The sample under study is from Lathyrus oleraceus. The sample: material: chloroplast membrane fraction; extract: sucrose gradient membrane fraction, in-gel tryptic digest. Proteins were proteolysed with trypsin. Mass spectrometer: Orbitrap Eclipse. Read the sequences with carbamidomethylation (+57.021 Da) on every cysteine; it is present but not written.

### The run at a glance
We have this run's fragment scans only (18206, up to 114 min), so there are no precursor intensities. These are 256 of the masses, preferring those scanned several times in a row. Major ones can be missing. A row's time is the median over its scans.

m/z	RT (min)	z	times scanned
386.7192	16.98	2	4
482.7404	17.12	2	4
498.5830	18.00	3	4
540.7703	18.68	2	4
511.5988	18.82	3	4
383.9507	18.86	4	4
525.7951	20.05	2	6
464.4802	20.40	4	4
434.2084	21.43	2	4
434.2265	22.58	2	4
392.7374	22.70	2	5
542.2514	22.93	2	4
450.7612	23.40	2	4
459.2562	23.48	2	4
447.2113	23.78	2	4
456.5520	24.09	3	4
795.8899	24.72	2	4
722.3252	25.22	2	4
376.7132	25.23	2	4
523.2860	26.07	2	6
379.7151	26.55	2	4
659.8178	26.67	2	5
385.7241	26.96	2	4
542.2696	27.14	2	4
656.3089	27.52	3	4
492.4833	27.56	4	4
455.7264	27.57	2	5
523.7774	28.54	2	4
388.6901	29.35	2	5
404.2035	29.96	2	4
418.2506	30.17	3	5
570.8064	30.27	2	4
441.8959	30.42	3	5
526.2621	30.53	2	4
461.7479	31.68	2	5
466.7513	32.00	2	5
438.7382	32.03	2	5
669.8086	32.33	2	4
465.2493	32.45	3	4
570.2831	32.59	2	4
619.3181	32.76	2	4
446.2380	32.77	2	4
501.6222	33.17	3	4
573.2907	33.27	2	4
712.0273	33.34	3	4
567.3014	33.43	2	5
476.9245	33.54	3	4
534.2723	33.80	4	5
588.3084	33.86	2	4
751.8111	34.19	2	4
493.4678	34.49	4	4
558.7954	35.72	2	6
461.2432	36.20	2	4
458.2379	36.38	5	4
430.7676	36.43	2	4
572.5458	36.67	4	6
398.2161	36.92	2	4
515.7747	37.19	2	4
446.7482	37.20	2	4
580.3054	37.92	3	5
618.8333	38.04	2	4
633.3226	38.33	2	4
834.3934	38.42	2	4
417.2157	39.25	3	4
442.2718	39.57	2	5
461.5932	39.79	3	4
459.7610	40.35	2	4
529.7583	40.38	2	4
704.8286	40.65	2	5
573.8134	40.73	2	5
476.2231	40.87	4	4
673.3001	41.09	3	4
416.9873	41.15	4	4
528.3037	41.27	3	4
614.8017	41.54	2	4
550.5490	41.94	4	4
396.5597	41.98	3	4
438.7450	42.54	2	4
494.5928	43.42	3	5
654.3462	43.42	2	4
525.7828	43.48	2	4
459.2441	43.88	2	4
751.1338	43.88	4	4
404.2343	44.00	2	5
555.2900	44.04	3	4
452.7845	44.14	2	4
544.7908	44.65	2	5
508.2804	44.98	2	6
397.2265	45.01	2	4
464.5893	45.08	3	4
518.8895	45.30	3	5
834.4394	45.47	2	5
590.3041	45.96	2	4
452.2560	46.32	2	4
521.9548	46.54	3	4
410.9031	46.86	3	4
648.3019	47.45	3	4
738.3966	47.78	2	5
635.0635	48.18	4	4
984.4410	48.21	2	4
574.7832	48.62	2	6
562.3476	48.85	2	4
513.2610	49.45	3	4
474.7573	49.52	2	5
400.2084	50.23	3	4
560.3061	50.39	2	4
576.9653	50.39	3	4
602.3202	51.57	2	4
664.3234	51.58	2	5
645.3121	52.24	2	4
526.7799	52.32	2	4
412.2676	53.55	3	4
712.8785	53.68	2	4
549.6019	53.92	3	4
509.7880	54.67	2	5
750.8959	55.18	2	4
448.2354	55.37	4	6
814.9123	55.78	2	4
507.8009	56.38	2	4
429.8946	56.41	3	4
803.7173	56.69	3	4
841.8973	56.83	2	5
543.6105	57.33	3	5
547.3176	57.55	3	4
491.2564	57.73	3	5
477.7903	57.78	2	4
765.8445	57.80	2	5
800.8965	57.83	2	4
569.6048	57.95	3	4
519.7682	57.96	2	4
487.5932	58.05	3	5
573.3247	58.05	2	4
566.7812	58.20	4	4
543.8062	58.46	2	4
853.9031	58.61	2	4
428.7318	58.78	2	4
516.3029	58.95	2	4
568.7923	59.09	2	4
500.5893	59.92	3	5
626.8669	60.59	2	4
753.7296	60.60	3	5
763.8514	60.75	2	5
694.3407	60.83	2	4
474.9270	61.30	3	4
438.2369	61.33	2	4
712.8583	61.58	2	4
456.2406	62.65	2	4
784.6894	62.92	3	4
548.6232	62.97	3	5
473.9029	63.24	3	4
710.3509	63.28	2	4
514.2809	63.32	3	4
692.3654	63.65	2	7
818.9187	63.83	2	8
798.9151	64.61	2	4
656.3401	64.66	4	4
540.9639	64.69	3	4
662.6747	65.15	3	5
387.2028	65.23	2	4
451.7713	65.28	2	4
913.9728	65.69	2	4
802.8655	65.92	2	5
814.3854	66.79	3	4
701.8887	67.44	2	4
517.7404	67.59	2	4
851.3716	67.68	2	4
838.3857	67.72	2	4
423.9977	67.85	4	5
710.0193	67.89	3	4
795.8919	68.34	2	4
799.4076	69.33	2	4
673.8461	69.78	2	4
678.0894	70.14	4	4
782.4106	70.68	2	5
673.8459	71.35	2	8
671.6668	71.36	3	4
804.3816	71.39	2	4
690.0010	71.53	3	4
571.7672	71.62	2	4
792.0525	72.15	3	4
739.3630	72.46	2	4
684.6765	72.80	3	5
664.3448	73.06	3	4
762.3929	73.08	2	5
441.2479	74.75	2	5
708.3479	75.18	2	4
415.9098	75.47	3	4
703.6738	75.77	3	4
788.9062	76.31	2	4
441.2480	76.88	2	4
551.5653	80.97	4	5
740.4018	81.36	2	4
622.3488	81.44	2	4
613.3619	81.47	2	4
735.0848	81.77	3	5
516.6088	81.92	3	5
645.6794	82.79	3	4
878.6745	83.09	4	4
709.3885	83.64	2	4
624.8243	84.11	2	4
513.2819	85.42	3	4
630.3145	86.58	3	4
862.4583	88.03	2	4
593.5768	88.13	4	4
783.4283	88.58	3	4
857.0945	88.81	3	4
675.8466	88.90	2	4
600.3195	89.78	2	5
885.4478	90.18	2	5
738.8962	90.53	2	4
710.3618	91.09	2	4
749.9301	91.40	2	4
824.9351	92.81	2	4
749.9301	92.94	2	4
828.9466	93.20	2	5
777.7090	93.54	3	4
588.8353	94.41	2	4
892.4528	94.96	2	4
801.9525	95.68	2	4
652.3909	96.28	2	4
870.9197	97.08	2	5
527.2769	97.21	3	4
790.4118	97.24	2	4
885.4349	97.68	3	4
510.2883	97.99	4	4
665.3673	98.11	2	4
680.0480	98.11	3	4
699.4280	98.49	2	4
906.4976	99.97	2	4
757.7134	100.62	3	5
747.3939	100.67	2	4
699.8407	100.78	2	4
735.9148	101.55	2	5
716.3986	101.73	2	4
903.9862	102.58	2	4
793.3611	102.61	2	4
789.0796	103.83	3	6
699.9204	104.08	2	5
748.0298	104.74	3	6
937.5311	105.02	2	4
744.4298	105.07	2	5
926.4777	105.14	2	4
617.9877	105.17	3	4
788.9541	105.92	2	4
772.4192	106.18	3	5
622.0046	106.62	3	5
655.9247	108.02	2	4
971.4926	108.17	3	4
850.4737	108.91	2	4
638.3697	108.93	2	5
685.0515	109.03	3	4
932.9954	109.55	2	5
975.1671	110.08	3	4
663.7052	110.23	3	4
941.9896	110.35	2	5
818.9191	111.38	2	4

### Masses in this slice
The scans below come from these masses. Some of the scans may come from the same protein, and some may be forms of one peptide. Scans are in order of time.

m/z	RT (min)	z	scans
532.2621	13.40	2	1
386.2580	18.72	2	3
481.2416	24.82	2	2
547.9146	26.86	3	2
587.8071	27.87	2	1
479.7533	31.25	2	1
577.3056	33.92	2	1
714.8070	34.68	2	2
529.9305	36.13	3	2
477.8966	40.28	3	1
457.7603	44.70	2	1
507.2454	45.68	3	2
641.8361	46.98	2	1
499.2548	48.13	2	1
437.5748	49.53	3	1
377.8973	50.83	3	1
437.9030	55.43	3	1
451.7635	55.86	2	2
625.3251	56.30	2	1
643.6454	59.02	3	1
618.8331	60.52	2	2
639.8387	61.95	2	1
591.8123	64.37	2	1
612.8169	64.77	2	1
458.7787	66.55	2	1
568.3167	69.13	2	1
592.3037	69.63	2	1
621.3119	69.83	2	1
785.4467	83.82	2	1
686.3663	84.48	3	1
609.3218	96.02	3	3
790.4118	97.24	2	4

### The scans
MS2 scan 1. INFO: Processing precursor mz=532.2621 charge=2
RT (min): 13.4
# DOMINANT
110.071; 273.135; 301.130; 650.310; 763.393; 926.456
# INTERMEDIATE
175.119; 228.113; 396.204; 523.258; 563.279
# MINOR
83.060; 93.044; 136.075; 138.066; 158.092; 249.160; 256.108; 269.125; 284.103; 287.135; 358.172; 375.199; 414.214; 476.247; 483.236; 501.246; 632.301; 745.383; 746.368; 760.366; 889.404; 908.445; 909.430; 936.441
Labelled peaks:
175.119 y1
375.199 y3
476.247 y4
563.279 y5
650.310 y6
763.393 y7
926.456 y8
301.130 b2
414.214 b3
501.246 b4
760.366 b7
889.404 b8
158.092 y1-NH3
287.135 y2-NH3
358.172 y3-NH3
632.301 y6-H2O
745.383 y7-H2O
746.368 y7-NH3
908.445 y8-H2O
909.430 y8-NH3
396.204 b3-H2O
483.236 b4-H2O
273.135 a2
523.258 p-H2O²⁺
110.071 immonium H
136.075 immonium Y
Best candidate: HYLSSTAER, probability 0.99
Protein: PsbP domain-containing protein 5 (KIW84_050957, A0A9D5AFB2)

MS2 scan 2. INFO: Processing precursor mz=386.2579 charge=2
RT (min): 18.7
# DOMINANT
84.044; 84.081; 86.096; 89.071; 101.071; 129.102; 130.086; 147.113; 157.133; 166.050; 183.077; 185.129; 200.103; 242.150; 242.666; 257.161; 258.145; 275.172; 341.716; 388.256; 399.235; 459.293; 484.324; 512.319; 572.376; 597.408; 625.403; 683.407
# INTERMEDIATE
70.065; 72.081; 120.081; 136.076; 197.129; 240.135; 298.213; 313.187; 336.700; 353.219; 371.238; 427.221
Labelled peaks:
147.113 y1
388.256 y4
459.293 y5
185.129 b2
512.319 b6
625.403 b7
129.102 y1-H2O
130.086 y1-NH3
157.133 a2
484.324 a6
597.408 a7
200.103 int(AGA)
242.150 int(GAI)
257.161 int(KAG)
313.187 int(AGAI)
84.081 immonium K-NH3
86.096 immonium L/I
Best candidate: IAKAGAIK, probability 0.85

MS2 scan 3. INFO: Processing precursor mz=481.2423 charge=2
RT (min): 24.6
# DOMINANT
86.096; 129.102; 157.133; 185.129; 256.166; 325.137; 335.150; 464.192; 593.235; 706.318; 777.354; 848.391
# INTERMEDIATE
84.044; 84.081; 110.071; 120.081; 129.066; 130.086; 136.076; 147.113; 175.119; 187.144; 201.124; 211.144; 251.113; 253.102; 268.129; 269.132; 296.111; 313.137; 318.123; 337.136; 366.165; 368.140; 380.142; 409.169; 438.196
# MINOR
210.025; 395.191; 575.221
Labelled peaks:
175.119 y1
335.150 y2
464.192 y3
593.235 y4
706.318 y5
777.354 y6
848.391 y7
185.129 b2
256.166 b3
318.123 y2-NH3
575.221 y4-H2O
157.133 a2
84.044 immonium E-H2O
86.096 immonium L/I
Best candidate: LAALEECR, probability 0.99
Protein: Uncharacterized protein (KIW84_033081, A0A9D4XV02)

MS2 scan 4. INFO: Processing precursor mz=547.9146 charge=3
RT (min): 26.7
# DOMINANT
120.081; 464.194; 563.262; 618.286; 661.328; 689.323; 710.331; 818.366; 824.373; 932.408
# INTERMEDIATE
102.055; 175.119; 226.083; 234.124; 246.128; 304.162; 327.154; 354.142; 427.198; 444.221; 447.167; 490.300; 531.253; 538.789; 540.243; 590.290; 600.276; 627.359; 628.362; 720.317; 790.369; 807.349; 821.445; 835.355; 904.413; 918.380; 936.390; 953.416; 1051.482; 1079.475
Labelled peaks:
175.119 y1
304.162 y2
464.194 y3
563.262 y4
710.331 y5
824.373 y6
953.416 y7
444.221 b4
531.253 b5
618.286 b6
689.323 b7
818.366 b8
932.408 b9
1079.475 b10
540.243 b10²⁺
447.167 y3-NH3
807.349 y6-NH3
936.390 y7-NH3
427.198 b4-NH3
600.276 b6-H2O
590.290 a6
661.328 a7
790.369 a8
904.413 a9
1051.482 a10
102.055 immonium E
120.081 immonium F
Best candidate: GRETSSAENFVCER, probability 0.99
Protein: Thionin-like protein (KIW84_075611, A0A9D4VUF7)

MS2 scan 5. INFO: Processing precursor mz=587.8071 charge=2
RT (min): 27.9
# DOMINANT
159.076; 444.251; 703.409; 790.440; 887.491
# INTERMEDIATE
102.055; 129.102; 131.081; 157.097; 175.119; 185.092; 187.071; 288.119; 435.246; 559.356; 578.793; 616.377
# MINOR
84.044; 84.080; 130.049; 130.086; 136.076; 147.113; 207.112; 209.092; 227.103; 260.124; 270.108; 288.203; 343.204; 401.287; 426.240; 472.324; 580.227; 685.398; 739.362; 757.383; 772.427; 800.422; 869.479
Labelled peaks:
175.119 y1
288.203 y2
401.287 y3
472.324 y4
559.356 y5
616.377 y6
703.409 y7
790.440 y8
887.491 y9
444.251 y9²⁺
159.076 b2
288.119 b3
685.398 y7-H2O
343.204 y7-H2O²⁺
772.427 y8-H2O
869.479 y9-H2O
435.246 y9-H2O²⁺
270.108 b3-H2O
131.081 a2
260.124 a3
157.097 int(PS-CO)
185.092 int(PS)
187.071 int(GQ[Deamidated])
227.103 int(Q[Deamidated]P)
Best candidate: TGQ[Deamidated]PSSGSALIR, probability 0.99
Protein: Outer envelope pore protein 21, chloroplastic (OEP21, Q9SM57)

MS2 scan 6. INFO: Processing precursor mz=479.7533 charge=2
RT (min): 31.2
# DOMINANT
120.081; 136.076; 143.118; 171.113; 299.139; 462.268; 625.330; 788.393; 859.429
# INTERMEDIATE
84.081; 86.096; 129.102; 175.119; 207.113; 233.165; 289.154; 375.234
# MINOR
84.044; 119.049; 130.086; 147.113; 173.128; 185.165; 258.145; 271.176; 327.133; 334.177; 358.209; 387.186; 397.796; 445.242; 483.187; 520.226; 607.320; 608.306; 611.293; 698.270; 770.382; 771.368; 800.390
Labelled peaks:
175.119 y1
375.234 y3
462.268 y4
625.330 y5
788.393 y6
859.429 y7
171.113 b2
334.177 b3
271.176 y2-NH3
358.209 y3-NH3
445.242 y4-NH3
607.320 y5-H2O
608.306 y5-NH3
770.382 y6-H2O
771.368 y6-NH3
143.118 a2
299.139 int(YY-CO)
327.133 int(YY)
86.096 immonium L/I
136.076 immonium Y
Best candidate: VAYYSSIR, probability 0.99
Protein: Cytochrome P450 (KIW84_076379, A0A9D4VZ97)

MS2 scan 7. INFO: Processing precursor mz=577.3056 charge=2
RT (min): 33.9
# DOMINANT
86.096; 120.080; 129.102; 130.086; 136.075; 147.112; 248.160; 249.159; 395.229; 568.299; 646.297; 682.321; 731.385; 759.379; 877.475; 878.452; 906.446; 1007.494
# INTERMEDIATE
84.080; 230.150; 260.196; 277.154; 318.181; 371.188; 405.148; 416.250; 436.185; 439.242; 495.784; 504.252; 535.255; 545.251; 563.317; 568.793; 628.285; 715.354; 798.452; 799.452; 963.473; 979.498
Labelled peaks:
147.112 y1
248.160 y2
395.229 y3
545.251 b4
646.297 b5
759.379 b6
906.446 b7
1007.494 b8
504.252 b8²⁺
129.102 y1-H2O
130.086 y1-NH3
230.150 y2-H2O
979.498 y8-H2O
628.285 b5-H2O
371.188 b6-H2O²⁺
731.385 a6
878.452 a7
568.299 p-H2O²⁺
568.793 p-NH3²⁺
84.080 immonium K-NH3
86.096 immonium L/I
120.080 immonium F
Best candidate: RCEVTLFTK, probability 0.99
Protein: Ribosome-binding factor psrp1 (KIW84_052247, A0A9D4WRL9)

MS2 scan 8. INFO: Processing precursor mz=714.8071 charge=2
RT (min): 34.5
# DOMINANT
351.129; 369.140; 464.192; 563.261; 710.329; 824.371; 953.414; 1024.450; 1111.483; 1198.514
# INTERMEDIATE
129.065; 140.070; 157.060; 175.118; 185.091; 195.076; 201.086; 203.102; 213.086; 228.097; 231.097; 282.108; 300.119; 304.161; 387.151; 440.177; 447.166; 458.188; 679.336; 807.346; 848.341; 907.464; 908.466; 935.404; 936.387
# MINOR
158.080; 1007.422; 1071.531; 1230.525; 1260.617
Against scan 4, this peptide measures about 213.12 Da lighter. Shared peaks include that scan's y1, y2, y3, y4, y5, y6 and y7. Shifted by that mass: that scan's b4 to 231.097 (b2 here).
Labelled peaks:
175.118 y1
304.161 y2
464.192 y3
563.261 y4
710.329 y5
824.371 y6
953.414 y7
1024.450 y8
1111.483 y9
1198.514 y10
231.097 b2
447.166 y3-NH3
807.346 y6-NH3
935.404 y7-H2O
936.387 y7-NH3
1007.422 y8-NH3
213.086 b2-H2O
300.119 b3-H2O
387.151 b4-H2O
458.188 b5-H2O
848.341 b8-H2O
203.102 a2
201.086 int(AE)
Best candidate: ETSSAENFVCER, probability 0.99
Protein: Thionin-like protein (KIW84_075611, A0A9D4VUF7)

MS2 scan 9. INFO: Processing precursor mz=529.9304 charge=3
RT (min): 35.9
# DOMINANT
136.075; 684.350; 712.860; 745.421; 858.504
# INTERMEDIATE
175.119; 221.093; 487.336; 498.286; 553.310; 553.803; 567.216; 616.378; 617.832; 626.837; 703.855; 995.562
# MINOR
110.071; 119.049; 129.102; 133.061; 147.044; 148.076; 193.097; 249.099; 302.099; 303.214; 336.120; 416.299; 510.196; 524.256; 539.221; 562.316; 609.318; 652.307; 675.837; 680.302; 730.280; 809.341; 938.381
Labelled peaks:
175.119 y1
303.214 y2
416.299 y3
487.336 y4
616.378 y5
745.421 y6
858.504 y7
995.562 y8
498.286 y8²⁺
562.316 y9²⁺
626.837 y10²⁺
684.350 y11²⁺
712.860 y12²⁺
221.093 b2
336.120 b3
730.280 b6
553.310 y9-H2O²⁺
553.803 y9-NH3²⁺
617.832 y10-H2O²⁺
675.837 y11-NH3²⁺
703.855 y12-H2O²⁺
193.097 a2
524.256 p-NH3³⁺
302.099 int(GDE)
510.196 int(DEQH)
110.071 immonium H
136.075 immonium Y
Best candidate: YGDEQHLEEALKR, probability 0.99
Protein: Thylakoid membrane protein slr0575 (KIW84_011567, A0A9D5BFD0)

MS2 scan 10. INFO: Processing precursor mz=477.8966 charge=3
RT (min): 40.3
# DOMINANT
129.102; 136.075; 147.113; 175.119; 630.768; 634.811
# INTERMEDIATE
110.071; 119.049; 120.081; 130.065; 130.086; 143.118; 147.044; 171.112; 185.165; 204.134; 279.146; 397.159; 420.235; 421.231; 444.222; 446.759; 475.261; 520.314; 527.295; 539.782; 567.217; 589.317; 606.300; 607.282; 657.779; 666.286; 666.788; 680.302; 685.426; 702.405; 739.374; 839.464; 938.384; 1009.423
Compared with scan 9, the neutral mass is about 156.10 Da lighter. Moved by the same mass, divided by the ion's charge: scan 9's y2 to 147.113 (y1 here), y6 to 589.317 (y5 here), y7 to 702.405 (y6 here), y8 to 839.464 (y7 here), y8²⁺ to 420.235 (y7²⁺ here).
Labelled peaks:
147.113 y1
589.317 y5
702.405 y6
839.464 y7
420.235 y7²⁺
606.300 y10²⁺
634.811 y11²⁺
129.102 y1-H2O
130.086 y1-NH3
475.261 y8-H2O²⁺
539.782 y9-H2O²⁺
110.071 immonium H
136.075 immonium Y
Best candidate: YGDEQHLEEALK, probability 0.99
Protein: Thylakoid membrane protein slr0575 (KIW84_011567, A0A9D5BFD0)

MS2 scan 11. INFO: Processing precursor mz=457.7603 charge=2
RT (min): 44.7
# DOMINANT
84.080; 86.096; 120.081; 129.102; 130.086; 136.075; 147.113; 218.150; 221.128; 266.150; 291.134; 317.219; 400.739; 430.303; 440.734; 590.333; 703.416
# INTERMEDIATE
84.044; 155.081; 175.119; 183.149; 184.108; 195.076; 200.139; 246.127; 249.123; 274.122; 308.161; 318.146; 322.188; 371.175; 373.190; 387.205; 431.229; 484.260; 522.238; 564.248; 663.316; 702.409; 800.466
Labelled peaks:
147.113 y1
218.150 y2
317.219 y3
430.303 y4
590.333 y5
703.416 y6
800.466 y7
400.739 y7²⁺
129.102 y1-H2O
130.086 y1-NH3
200.139 y2-H2O
195.076 b2-NH3
308.161 b3-NH3
184.108 a2
246.127 int(LC-CO)
274.122 int(LC)
371.175 int(PLC)
373.190 int(CLV)
387.205 int(LCL)
484.260 int(PLCL)
84.080 immonium K-NH3
86.096 immonium L/I
Best candidate: NPLCLVAK, probability 0.99
Protein: Cytochrome P450 (KIW84_076379, A0A9D4VZ97)

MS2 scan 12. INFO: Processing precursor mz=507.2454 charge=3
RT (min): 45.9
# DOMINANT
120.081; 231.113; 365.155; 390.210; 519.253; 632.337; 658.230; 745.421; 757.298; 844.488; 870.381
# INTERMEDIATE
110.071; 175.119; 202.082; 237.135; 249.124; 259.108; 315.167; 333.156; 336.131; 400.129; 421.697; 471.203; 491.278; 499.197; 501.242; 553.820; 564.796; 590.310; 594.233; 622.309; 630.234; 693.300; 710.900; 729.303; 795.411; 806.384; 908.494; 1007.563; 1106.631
Labelled peaks:
175.119 y1
390.210 y3
519.253 y4
632.337 y5
745.421 y6
844.488 y7
491.278 y8²⁺
564.796 y9²⁺
622.309 y10²⁺
501.242 b8²⁺
590.310 y10-CH4SO²⁺
259.108 b2-H2O
658.230 b5-H2O
757.298 b6-H2O
870.381 b7-H2O
249.124 a2
237.135 int(HV)
400.129 int(DM[Oxidation]H)
499.197 int(DM[Oxidation]HV)
110.071 immonium H
120.081 immonium F
Best candidate: EFDM[Oxidation]HVIIETNR, probability 0.99
Protein: magnesium-protoporphyrin IX monomethyl ester (oxidative) cyclase (KIW84_032779, A0A9D4XUV2)

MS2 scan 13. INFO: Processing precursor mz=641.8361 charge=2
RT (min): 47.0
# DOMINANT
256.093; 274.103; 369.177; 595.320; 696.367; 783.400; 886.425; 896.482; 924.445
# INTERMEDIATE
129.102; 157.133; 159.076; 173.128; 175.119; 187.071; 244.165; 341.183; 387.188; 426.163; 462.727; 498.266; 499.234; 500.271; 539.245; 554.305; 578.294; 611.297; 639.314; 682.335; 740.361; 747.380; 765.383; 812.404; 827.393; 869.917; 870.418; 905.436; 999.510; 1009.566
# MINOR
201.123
Labelled peaks:
175.119 y1
498.266 y4
595.320 y5
696.367 y6
783.400 y7
896.482 y8
1009.566 y9
187.071 b2
274.103 b3
387.188 b4
500.271 b5
578.294 y5-NH3
765.383 y7-H2O
256.093 b3-H2O
369.177 b4-H2O
159.076 a2
173.128 int(SL-CO)
201.123 int(SL)
Best candidate: DASLISTPPPER, probability 0.99
Protein: Uncharacterized protein (KIW84_033081, A0A9D4XV02)

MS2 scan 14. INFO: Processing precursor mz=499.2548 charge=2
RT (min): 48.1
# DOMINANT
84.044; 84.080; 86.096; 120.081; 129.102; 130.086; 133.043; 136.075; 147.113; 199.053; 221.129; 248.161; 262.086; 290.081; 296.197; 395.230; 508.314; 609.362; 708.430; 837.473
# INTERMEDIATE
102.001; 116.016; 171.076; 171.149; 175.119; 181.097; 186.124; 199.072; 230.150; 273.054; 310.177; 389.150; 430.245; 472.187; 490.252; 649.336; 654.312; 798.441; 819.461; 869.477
Compared with scan 7, the neutral mass is about 156.10 Da lighter. Shared peaks include that scan's y1, y2 and y3. Shifted by that mass: that scan's b4 to 389.150 (b3 here).
Labelled peaks:
147.113 y1
248.161 y2
395.230 y3
508.314 y4
609.362 y5
708.430 y6
837.473 y7
290.081 b2
389.150 b3
129.102 y1-H2O
130.086 y1-NH3
230.150 y2-H2O
819.461 y7-H2O
472.187 b4-H2O
133.043 a1
262.086 a2
490.252 p-H2O²⁺
84.044 immonium E-H2O
84.080 immonium K-NH3
86.096 immonium L/I
120.081 immonium F
Best candidate: CEVTLFTK, probability 0.99
Protein: Ribosome-binding factor psrp1 (KIW84_052247, A0A9D4WRL9)

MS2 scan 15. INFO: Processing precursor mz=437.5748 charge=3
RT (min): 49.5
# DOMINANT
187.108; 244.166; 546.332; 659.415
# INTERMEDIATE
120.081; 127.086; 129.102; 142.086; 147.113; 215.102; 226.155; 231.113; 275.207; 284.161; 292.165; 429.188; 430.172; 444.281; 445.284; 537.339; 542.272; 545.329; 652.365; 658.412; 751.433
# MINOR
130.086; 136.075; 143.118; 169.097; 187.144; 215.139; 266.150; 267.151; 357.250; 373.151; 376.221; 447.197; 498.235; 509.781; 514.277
Labelled peaks:
147.113 y1
275.207 y2
537.339 y4
652.365 y5
751.433 y6
376.221 y6²⁺
447.197 b4
129.102 y1-H2O
130.086 y1-NH3
509.781 y9-NH3²⁺
373.151 b3-NH3
429.188 b4-H2O
430.172 b4-NH3
542.272 b5-H2O
120.081 immonium F
136.075 immonium Y
Best candidate: QFNGLVDVYKK, probability 0.99
Protein: ADP/ATP translocase (KIW84_055775, A0A9D5AIV8)

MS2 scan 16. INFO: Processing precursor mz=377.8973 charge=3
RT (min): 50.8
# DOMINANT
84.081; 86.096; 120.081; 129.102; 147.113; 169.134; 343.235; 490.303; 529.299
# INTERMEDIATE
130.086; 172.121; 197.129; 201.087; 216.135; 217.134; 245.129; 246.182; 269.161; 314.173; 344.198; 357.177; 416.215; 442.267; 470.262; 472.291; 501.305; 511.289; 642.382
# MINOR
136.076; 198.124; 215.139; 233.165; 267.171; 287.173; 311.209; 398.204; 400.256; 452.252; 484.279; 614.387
Labelled peaks:
147.113 y1
246.182 y2
343.235 y3
172.121 y3²⁺
490.303 y4
216.135 b2
287.173 b3
416.215 b4
529.299 b5
642.382 b6
129.102 y1-H2O
130.086 y1-NH3
472.291 y4-H2O
198.124 b2-H2O
269.161 b3-H2O
398.204 b4-H2O
511.289 b5-H2O
501.305 a5
614.387 a6
169.134 int(PV-CO)
197.129 int(PV)
201.087 int(AE)
217.134 int(FP-CO)
245.129 int(FP)
314.173 int(AEL)
344.198 int(FPV)
442.267 int(KAEL)
84.081 immonium K-NH3
86.096 immonium L/I
120.081 immonium F
Best candidate: SKAELIFPVK, probability 0.99
Protein: Epimerase protein SDR39U1 chloroplastic (KIW84_074170, A0A9D4ZWI0)

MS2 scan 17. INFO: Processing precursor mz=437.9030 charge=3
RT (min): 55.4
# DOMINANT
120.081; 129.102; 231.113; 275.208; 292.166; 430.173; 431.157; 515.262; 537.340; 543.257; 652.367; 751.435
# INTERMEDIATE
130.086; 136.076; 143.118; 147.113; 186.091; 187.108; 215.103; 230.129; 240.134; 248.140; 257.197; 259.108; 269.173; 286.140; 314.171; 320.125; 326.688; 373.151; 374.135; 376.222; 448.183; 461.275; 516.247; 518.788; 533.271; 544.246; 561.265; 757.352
Labelled peaks:
147.113 y1
275.208 y2
537.340 y4
269.173 y4²⁺
652.367 y5
326.688 y5²⁺
751.435 y6
376.222 y6²⁺
461.275 y8²⁺
518.788 y9²⁺
448.183 b4
561.265 b5
129.102 y1-H2O
130.086 y1-NH3
257.197 y2-H2O
259.108 b2-NH3
373.151 b3-H2O
374.135 b3-NH3
430.173 b4-H2O
431.157 b4-NH3
543.257 b5-H2O
544.246 b5-NH3
757.352 b7-H2O
248.140 a2
533.271 a5
187.108 int(VD-CO)
215.103 int(VD)
286.140 int(DGL)
292.166 int(YK)
314.171 int(VDV)
320.125 int(FDG)
120.081 immonium F
136.076 immonium Y
Best candidate: QFDGLVDVYKK, probability 0.99
Protein: ADP/ATP translocase (KIW84_055775, A0A9D5AIV8) (or a close relative)

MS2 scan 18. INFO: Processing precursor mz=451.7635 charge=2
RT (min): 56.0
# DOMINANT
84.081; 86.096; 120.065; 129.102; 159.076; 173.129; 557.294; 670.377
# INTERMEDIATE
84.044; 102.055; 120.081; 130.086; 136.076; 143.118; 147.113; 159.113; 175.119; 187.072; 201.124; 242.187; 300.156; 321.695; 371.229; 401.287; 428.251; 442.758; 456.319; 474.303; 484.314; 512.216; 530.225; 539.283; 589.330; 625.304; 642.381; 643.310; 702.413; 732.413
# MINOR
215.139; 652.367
Labelled peaks:
120.065 y1
187.072 b2
300.156 b3
428.251 b4
557.294 b5
670.377 b6
102.055 y1-H2O
215.139 y2-H2O
539.283 b5-H2O
652.367 b6-H2O
159.076 a2
642.381 a6
442.758 p-H2O²⁺
242.187 int(LK)
371.229 int(LKE)
484.314 int(LKEI)
84.044 immonium E-H2O
84.081 immonium K-NH3
86.096 immonium L/I
Best candidate: DALKEIIT, probability 0.99
Protein: Epimerase protein SDR39U1 chloroplastic (KIW84_074170, A0A9D4ZWI0)

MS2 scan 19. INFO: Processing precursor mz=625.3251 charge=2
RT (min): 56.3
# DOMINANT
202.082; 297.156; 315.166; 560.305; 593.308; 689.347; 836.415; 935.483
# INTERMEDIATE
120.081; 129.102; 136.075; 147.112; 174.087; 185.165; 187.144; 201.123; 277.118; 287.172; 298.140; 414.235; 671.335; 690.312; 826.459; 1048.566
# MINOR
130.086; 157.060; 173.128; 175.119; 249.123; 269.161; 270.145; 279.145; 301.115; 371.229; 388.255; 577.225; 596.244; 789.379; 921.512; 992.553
Labelled peaks:
147.112 y1
388.255 y3
560.305 y5
689.347 y6
836.415 y7
935.483 y8
1048.566 y9
202.082 b2
315.166 b3
414.235 b4
129.102 y1-H2O
130.086 y1-NH3
371.229 y3-NH3
671.335 y6-H2O
297.156 b3-H2O
298.140 b3-NH3
174.087 a2
287.172 a3
173.128 int(SL-CO)
201.123 int(SL)
249.123 int(FE-CO)
277.118 int(FE)
301.115 int(GDQ)
120.081 immonium F
Best candidate: NSLVFEGDQIK, probability 0.99
Protein: Uncharacterized protein (KIW84_033081, A0A9D4XV02)

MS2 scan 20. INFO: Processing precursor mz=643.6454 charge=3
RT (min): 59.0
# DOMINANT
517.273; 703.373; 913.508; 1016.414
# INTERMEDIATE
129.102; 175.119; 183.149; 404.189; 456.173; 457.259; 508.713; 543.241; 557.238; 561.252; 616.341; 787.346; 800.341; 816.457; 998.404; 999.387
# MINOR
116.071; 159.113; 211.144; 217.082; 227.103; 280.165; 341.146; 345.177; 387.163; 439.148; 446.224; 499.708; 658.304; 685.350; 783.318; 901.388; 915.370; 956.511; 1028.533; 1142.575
Labelled peaks:
175.119 y1
404.189 y3
517.273 y4
616.341 y5
703.373 y6
816.457 y7
913.508 y8
457.259 y8²⁺
1028.533 y9
1142.575 y10
217.082 b2
345.177 b3
446.224 b4
561.252 b5
658.304 b6
787.346 b7
901.388 b8
1016.414 b9
508.713 b9²⁺
557.238 b10²⁺
387.163 y3-NH3
543.241 b5-H2O
998.404 b9-H2O
999.387 b9-NH3
499.708 b9-H2O²⁺
183.149 int(PI-CO)
211.144 int(PI)
227.103 int(PE)
341.146 int(PEN)
456.173 int(DPEN)
Best candidate: TDKTDPENDPISVLNDR, probability 0.99
Protein: Uncharacterized protein (KIW84_033081, A0A9D4XV02)

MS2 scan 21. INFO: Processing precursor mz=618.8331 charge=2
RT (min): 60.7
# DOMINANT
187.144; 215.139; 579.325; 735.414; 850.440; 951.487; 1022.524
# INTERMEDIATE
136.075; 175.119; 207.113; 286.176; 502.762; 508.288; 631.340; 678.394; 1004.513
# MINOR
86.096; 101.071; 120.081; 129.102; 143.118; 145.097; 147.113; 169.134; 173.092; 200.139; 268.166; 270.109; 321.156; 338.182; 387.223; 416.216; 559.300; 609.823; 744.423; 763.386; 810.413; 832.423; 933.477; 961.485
Labelled peaks:
175.119 y1
338.182 y2
508.288 y4
579.325 y5
678.394 y6
735.414 y7
850.440 y8
951.487 y9
1022.524 y10
215.139 b2
286.176 b3
387.223 b4
321.156 y2-NH3
933.477 y9-H2O
1004.513 y10-H2O
502.762 y10-H2O²⁺
559.300 y11-H2O²⁺
268.166 b3-H2O
187.144 a2
609.823 p-H2O²⁺
145.097 int(AT-CO)
173.092 int(AT)
86.096 immonium L/I
136.075 immonium Y
Best candidate: TLATDGVAGLYR, probability 0.99
Protein: ADP/ATP translocase (KIW84_055775, A0A9D5AIV8)

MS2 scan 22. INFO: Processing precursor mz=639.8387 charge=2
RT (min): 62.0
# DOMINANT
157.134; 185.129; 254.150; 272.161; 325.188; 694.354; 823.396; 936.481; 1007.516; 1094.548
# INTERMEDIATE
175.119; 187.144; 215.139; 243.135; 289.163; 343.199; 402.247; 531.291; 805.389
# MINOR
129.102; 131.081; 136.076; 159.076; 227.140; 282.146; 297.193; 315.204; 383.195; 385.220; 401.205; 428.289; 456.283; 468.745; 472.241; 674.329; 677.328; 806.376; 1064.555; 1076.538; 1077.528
Labelled peaks:
175.119 y1
289.163 y2
402.247 y3
531.291 y4
694.354 y5
823.396 y6
936.481 y7
468.745 y7²⁺
1007.516 y8
1094.548 y9
185.129 b2
272.161 b3
343.199 b4
456.283 b5
385.220 y3-NH3
677.328 y5-NH3
805.389 y6-H2O
806.376 y6-NH3
1076.538 y9-H2O
1077.528 y9-NH3
254.150 b3-H2O
325.188 b4-H2O
157.134 a2
315.204 a4
428.289 a5
131.081 int(SA-CO)
159.076 int(SA)
215.139 int(IE-CO)
243.135 int(IE)
401.205 int(SAIE)
136.076 immonium Y
Best candidate: AISAIEYELNR, probability 0.99
Protein: Uncharacterized protein (KIW84_033081, A0A9D4XV02)

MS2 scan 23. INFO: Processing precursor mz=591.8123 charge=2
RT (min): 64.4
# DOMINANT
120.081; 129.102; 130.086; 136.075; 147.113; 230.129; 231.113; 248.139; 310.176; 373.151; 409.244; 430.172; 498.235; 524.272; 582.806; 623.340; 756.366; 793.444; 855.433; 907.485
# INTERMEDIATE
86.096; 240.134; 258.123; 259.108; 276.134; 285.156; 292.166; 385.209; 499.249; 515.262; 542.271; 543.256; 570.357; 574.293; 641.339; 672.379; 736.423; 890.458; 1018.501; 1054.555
Compared with scan 15, the neutral mass is about 128.09 Da lighter. Recurring here: that scan's y1. Shifted by that mass: scan 15's y4 to 409.244 (y3 here), y5 to 524.272 (y4 here), y6 to 623.340 (y5 here).
Labelled peaks:
147.113 y1
310.176 y2
409.244 y3
524.272 y4
623.340 y5
736.423 y6
793.444 y7
907.485 y8
1054.555 y9
276.134 b2
129.102 y1-H2O
130.086 y1-NH3
292.166 y2-H2O
890.458 y8-NH3
258.123 b2-H2O
259.108 b2-NH3
373.151 b3-NH3
430.172 b4-NH3
542.271 b5-H2O
543.256 b5-NH3
641.339 b6-H2O
756.366 b7-H2O
855.433 b8-H2O
1018.501 b9-H2O
248.139 a2
582.806 p-H2O²⁺
285.156 int(NGL)
385.209 int(GLVD)
86.096 immonium L/I
120.081 immonium F
136.075 immonium Y
Best candidate: QFNGLVDVYK, probability 0.99
Protein: ADP/ATP translocase (KIW84_055775, A0A9D5AIV8)

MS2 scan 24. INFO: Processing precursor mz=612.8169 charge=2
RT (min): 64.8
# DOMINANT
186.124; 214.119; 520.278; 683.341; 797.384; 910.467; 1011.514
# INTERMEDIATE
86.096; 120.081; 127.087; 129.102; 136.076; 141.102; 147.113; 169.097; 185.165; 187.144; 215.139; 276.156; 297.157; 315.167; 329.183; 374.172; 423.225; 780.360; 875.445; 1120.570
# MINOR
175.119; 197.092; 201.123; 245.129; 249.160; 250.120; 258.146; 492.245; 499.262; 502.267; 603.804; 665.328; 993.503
Labelled peaks:
147.113 y1
276.156 y2
423.225 y3
520.278 y4
683.341 y5
797.384 y6
910.467 y7
1011.514 y8
214.119 b2
315.167 b3
129.102 y1-H2O
258.146 y2-H2O
502.267 y4-H2O
665.328 y5-H2O
780.360 y6-NH3
993.503 y8-H2O
197.092 b2-NH3
297.157 b3-H2O
186.124 a2
187.144 int(TI-CO)
201.123 int(VT)
215.139 int(TI)
245.129 int(PF)
329.183 int(TIN)
374.172 int(PFE)
492.245 int(TINY)
86.096 immonium L/I
120.081 immonium F
136.076 immonium Y
Best candidate: NVTINYPFEK, probability 0.99
Protein: 4Fe-4S ferredoxin-type domain-containing protein (KIW84_046175, A0A9D5AST5)

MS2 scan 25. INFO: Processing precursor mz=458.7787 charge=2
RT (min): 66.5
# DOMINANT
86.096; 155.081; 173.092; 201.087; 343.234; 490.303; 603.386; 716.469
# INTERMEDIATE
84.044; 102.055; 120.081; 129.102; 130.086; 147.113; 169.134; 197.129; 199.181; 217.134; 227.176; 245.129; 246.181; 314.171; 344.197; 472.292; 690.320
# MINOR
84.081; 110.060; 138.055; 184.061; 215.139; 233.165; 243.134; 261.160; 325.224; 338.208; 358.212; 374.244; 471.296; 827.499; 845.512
Compared with scan 16, this peptide measures about 215.13 Da lighter. Recurring here: that scan's y1, y2, y3 and y4. Shifted by that mass: scan 16's b4 to 201.087 (b2 here), b5 to 314.171 (b3 here).
Labelled peaks:
147.113 y1
246.181 y2
343.234 y3
490.303 y4
603.386 y5
716.469 y6
845.512 y7
201.087 b2
314.171 b3
129.102 y1-H2O
130.086 y1-NH3
325.224 y3-H2O
472.292 y4-H2O
827.499 y7-H2O
173.092 a2
169.134 int(PV-CO)
197.129 int(PV)
199.181 int(LI-CO)
215.139 int(EL-CO)
217.134 int(FP-CO)
227.176 int(LI)
233.165 int(IF-CO)
243.134 int(EL)
245.129 int(FP)
261.160 int(IF)
344.197 int(FPV)
358.212 int(IFP)
374.244 int(LIF)
471.296 int(LIFP)
84.044 immonium E-H2O
84.081 immonium K-NH3
86.096 immonium L/I
102.055 immonium E
120.081 immonium F
Best candidate: AELIFPVK, probability 0.99
Protein: Epimerase protein SDR39U1 chloroplastic (KIW84_074170, A0A9D4ZWI0)

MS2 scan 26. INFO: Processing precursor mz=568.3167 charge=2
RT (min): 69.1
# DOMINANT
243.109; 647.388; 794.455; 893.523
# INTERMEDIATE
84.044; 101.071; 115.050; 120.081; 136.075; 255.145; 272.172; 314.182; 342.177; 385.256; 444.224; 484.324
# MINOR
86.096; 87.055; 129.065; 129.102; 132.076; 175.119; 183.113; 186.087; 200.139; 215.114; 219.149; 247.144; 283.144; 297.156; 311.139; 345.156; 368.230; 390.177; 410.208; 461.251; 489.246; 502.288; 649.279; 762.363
Labelled peaks:
175.119 y1
272.172 y2
385.256 y3
484.324 y4
647.388 y5
794.455 y6
893.523 y7
115.050 b2
243.109 b3
342.177 b4
489.246 b5
255.145 y2-NH3
368.230 y3-NH3
87.055 a2
215.114 a3
314.182 a4
461.251 a5
186.087 int(GQ)
219.149 int(VF-CO)
247.144 int(VF)
283.144 int(FY-CO)
311.139 int(FY)
410.208 int(VFY)
84.044 immonium Q-NH3
86.096 immonium L/I
101.071 immonium Q
120.081 immonium F
136.075 immonium Y
Best candidate: GGQVFYVLPR, probability 0.99
Protein: Uncharacterized protein (KIW84_033081, A0A9D4XV02)

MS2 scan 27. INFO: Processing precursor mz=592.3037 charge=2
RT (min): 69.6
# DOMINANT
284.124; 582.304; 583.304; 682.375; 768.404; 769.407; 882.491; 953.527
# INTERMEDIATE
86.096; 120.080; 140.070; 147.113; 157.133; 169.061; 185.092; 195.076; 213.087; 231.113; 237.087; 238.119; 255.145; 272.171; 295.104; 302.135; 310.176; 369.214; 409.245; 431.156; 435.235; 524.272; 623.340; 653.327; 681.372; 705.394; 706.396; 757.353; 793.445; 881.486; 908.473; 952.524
Compared with scan 17, this peptide measures about 128.09 Da lighter. Shared peaks include scan 17's y1. Shifted by that mass: scan 17's y4 to 409.245 (y3 here), y5 to 524.272 (y4 here), y6 to 623.340 (y5 here).
Labelled peaks:
147.113 y1
310.176 y2
409.245 y3
524.272 y4
623.340 y5
793.445 y7
908.473 y8
431.156 b4-NH3
757.353 b7-H2O
583.304 p-H2O²⁺
86.096 immonium L/I
120.080 immonium F
Best candidate: QFDGLVDVYK, probability 0.99
Protein: ADP/ATP translocase (KIW84_055775, A0A9D5AIV8) (or a close relative)
Probably mixed in: ETAISVFYPR/2 at m/z 591.81, with y2 272.171, b3 302.135, y3 435.235, y4 582.304, y5 681.372, y6 768.404, y7 881.486, y8 952.524

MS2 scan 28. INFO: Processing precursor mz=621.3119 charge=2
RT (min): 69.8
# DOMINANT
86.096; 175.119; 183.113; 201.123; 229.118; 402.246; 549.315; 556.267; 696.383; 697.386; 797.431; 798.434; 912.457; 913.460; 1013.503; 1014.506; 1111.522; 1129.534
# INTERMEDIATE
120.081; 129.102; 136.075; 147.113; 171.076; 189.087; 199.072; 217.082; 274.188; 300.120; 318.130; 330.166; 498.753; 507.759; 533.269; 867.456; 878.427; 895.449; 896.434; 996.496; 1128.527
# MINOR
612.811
Labelled peaks:
175.119 y1
274.188 y2
402.246 y3
549.315 y4
696.383 y5
797.431 y6
912.457 y7
1013.503 y8
1128.527 y9
229.118 b2
330.166 b3
201.123 a2
189.087 int(DT-CO)
199.072 int(DT-H2O)
217.082 int(DT)
300.120 int(TN[Deamidated]T-H2O)
318.130 int(TN[Deamidated]T)
86.096 immonium L/I
120.081 immonium F
Best candidate: IDTN[Deamidated]TFFQVR, probability 0.99
Protein: Outer envelope pore protein 21, chloroplastic (OEP21, Q9SM57)

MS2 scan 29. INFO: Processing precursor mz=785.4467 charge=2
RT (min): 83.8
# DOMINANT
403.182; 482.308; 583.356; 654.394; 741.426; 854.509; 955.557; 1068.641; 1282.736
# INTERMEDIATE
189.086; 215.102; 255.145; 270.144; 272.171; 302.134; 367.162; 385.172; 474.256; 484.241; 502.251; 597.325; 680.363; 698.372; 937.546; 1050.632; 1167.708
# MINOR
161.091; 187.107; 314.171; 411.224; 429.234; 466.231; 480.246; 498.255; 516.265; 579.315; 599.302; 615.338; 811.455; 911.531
Labelled peaks:
272.171 y2
482.308 y4
583.356 y5
654.394 y6
741.426 y7
854.509 y8
955.557 y9
1068.641 y10
1167.708 y11
1282.736 y12
189.086 b2
403.182 b4
502.251 b5
615.338 b6
255.145 y2-NH3
937.546 y9-H2O
1050.632 y10-H2O
270.144 b3-H2O
385.172 b4-H2O
484.241 b5-H2O
597.325 b6-H2O
698.372 b7-H2O
811.455 b8-H2O
161.091 a2
474.256 a5
187.107 int(SV)
215.102 int(VD)
302.134 int(SVD)
314.171 int(VDV)
429.234 int(DVLT)
Best candidate: TSVDVLTLSATPIPR, probability 0.99
Protein: Uncharacterized protein (KIW84_033081, A0A9D4XV02)

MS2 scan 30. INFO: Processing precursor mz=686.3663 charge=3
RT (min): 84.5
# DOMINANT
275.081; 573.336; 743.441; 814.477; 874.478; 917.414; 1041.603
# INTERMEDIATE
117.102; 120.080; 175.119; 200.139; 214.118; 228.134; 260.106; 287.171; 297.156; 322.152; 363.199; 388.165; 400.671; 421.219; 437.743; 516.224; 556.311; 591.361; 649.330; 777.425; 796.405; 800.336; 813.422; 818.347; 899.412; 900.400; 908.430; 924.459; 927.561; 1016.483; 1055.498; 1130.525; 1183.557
Labelled peaks:
175.119 y1
363.199 y3
573.336 y5
287.171 y5²⁺
743.441 y7
814.477 y8
927.561 y9
1041.603 y10
275.081 b2
388.165 b3
516.224 b4
818.347 b8
917.414 b9
1016.483 b10
1130.525 b11
556.311 y5-NH3
800.336 b8-H2O
899.412 b9-H2O
200.139 int(NL-CO)
214.118 int(VN)
228.134 int(NL)
Best candidate: NCIQGSTGVVNLAGLPISTR, probability 0.99
Protein: Epimerase protein SDR39U1 chloroplastic (KIW84_074170, A0A9D4ZWI0)
Probably mixed in: VCPSHVLDFQPGEAFVVR/3 at m/z 686.35, with b2 260.106, y5 591.361, y7 777.425, y8 874.478, b8 908.430, b9 1055.498, b10 1183.557

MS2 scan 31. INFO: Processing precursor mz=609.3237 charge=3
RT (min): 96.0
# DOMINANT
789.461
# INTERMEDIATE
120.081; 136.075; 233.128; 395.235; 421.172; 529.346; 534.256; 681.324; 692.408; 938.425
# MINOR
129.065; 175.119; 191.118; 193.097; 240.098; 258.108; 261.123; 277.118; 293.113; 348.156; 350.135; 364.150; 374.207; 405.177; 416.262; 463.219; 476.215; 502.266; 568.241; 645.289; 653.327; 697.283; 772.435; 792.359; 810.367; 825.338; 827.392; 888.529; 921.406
Labelled peaks:
175.119 y1
416.262 y3
529.346 y4
692.408 y5
789.461 y6
395.235 y6²⁺
888.529 y7
463.219 b4
534.256 b5
681.324 b6
810.367 b7
938.425 b8
772.435 y6-NH3
792.359 b7-H2O
921.406 b8-NH3
653.327 a6
233.128 int(PY-CO)
240.098 int(EQ-H2O)
258.108 int(EQ)
261.123 int(PY)
277.118 int(FE)
293.113 int(YE)
348.156 int(EAF)
350.135 int(GYE)
364.150 int(YEA)
374.207 int(PYL)
405.177 int(FEQ)
421.172 int(GYEA)
476.215 int(AFEQ)
502.266 int(PYLQ)
120.081 immonium F
136.075 immonium Y
Best candidate: IGYEAFEQVPYLQIR, probability 0.99
Protein: Outer envelope pore protein 21, chloroplastic (OEP21, Q9SM57)

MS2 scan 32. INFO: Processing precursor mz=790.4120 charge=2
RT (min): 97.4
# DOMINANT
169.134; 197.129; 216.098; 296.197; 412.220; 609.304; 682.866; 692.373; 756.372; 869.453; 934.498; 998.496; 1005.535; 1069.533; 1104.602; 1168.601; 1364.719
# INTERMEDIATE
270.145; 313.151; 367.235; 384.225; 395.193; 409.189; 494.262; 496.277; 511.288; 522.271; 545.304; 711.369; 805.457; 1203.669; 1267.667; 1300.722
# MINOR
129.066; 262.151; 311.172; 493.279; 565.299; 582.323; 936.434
Labelled peaks:
262.151 y2
409.189 y3
522.271 y4
609.304 y5
756.372 y6
869.453 y7
998.496 y8
1069.533 y9
1168.601 y10
1267.667 y11
1364.719 y12
682.866 y12²⁺
216.098 b2
313.151 b3
412.220 b4
511.288 b5
582.323 b6
711.369 b7
545.304 y5-CH4SO
692.373 y6-CH4SO
805.457 y7-CH4SO
934.498 y8-CH4SO
1005.535 y9-CH4SO
1104.602 y10-CH4SO
1203.669 y11-CH4SO
1300.722 y12-CH4SO
395.193 b4-NH3
493.279 b5-H2O
494.262 b5-NH3
565.299 b6-NH3
384.225 a4
169.134 int(PV-CO)
197.129 int(PV)
296.197 int(PVV)
311.172 int(NPV)
367.235 int(PVVA)
496.277 int(PVVAE)
Best candidate: TNPVVAEIFSLM[Oxidation]SR, probability 0.99
Protein: magnesium-protoporphyrin IX monomethyl ester (oxidative) cyclase (KIW84_032779, A0A9D4XUV2)

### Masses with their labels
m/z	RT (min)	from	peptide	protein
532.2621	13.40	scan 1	HYLSSTAER	PsbP domain-containing protein 5 (A0A9D5AFB2)
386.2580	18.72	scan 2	IAKAGAIK	-
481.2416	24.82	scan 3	LAALEECR	Uncharacterized protein (A0A9D4XV02)
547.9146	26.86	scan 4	GRETSSAENFVCER	Thionin-like protein (A0A9D4VUF7)
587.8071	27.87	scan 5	TGQ[Deamidated]PSSGSALIR	OEP21
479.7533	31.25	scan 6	VAYYSSIR	Cytochrome P450 (A0A9D4VZ97)
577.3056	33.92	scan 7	RCEVTLFTK	Ribosome-binding factor psrp1 (A0A9D4WRL9)
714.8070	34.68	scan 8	ETSSAENFVCER	Thionin-like protein (A0A9D4VUF7)
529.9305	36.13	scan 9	YGDEQHLEEALKR	Thylakoid membrane protein slr0575 (A0A9D5BFD0)
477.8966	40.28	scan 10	YGDEQHLEEALK	Thylakoid membrane protein slr0575 (A0A9D5BFD0)
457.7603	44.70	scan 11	NPLCLVAK	Cytochrome P450 (A0A9D4VZ97)
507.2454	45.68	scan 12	EFDM[Oxidation]HVIIETNR	magnesium-protoporphyrin IX monomethyl ester (oxidative) cyclase (A0A9D4XUV2)
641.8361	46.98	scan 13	DASLISTPPPER	Uncharacterized protein (A0A9D4XV02)
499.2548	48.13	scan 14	CEVTLFTK	Ribosome-binding factor psrp1 (A0A9D4WRL9)
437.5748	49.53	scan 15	QFNGLVDVYKK	ADP/ATP translocase (A0A9D5AIV8)
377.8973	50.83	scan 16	SKAELIFPVK	Epimerase protein SDR39U1 chloroplastic (A0A9D4ZWI0)
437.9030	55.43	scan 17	QFDGLVDVYKK	ADP/ATP translocase (A0A9D5AIV8) (or a close relative)
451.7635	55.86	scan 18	DALKEIIT	Epimerase protein SDR39U1 chloroplastic (A0A9D4ZWI0)
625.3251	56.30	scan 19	NSLVFEGDQIK	Uncharacterized protein (A0A9D4XV02)
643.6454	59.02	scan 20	TDKTDPENDPISVLNDR	Uncharacterized protein (A0A9D4XV02)
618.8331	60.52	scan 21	TLATDGVAGLYR	ADP/ATP translocase (A0A9D5AIV8)
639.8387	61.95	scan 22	AISAIEYELNR	Uncharacterized protein (A0A9D4XV02)
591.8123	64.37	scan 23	QFNGLVDVYK	ADP/ATP translocase (A0A9D5AIV8)
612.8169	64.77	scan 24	NVTINYPFEK	4Fe-4S ferredoxin-type domain-containing protein (A0A9D5AST5)
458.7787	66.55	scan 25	AELIFPVK	Epimerase protein SDR39U1 chloroplastic (A0A9D4ZWI0)
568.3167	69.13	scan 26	GGQVFYVLPR	Uncharacterized protein (A0A9D4XV02)
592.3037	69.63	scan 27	QFDGLVDVYK	ADP/ATP translocase (A0A9D5AIV8) (or a close relative)
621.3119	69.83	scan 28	IDTN[Deamidated]TFFQVR	OEP21
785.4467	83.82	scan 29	TSVDVLTLSATPIPR	Uncharacterized protein (A0A9D4XV02)
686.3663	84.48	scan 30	NCIQGSTGVVNLAGLPISTR	Epimerase protein SDR39U1 chloroplastic (A0A9D4ZWI0)
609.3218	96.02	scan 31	IGYEAFEQVPYLQIR	OEP21
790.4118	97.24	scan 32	TNPVVAEIFSLM[Oxidation]SR	magnesium-protoporphyrin IX monomethyl ester (oxidative) cyclase (A0A9D4XUV2)

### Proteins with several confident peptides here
- Scans 3, 13, 19, 20, 22, 26 and 29: 7 peptides of Uncharacterized protein (KIW84_033081, A0A9D4XV02). These scans cover residues 69-85, 419-433, 444-455, 470-490, 602-609 and 781-791 of its 831 residues.
- Scans 4 and 8: 2 peptides of Thionin-like protein (KIW84_075611, A0A9D4VUF7). These scans cover residues 39-52 of its 125 residues.
- Scans 5, 28 and 31: 3 peptides of Outer envelope pore protein 21, chloroplastic (OEP21, Q9SM57). These scans cover residues 24-33, 40-51 and 143-157 of its 177 residues.
- Scans 6 and 11: 2 peptides of Cytochrome P450 (KIW84_076379, A0A9D4VZ97). These scans cover residues 155-162 and 507-514 of its 517 residues.
- Scans 7 and 14: 2 peptides of Ribosome-binding factor psrp1 (KIW84_052247, A0A9D4WRL9). These scans cover residues 203-211 of its 372 residues.
- Scans 9 and 10: 2 peptides of Thylakoid membrane protein slr0575 (KIW84_011567, A0A9D5BFD0). These scans cover residues 221-233 of its 322 residues.
- Scans 12 and 32: 2 peptides of magnesium-protoporphyrin IX monomethyl ester (oxidative) cyclase (KIW84_032779, A0A9D4XUV2). These scans cover residues 155-168 and 309-320 of its 404 residues.
- Scans 15, 17, 21, 23 and 27: 5 peptides of ADP/ATP translocase (KIW84_055775, A0A9D5AIV8). These scans cover residues 227-249 of its 380 residues. 2 of the peptides could also come from a close relative.
- Scans 16, 18, 25 and 30: 4 peptides of Epimerase protein SDR39U1 chloroplastic (KIW84_074170, A0A9D4ZWI0). These scans cover residues 82-91, 106-125 and 342-349 of its 349 residues.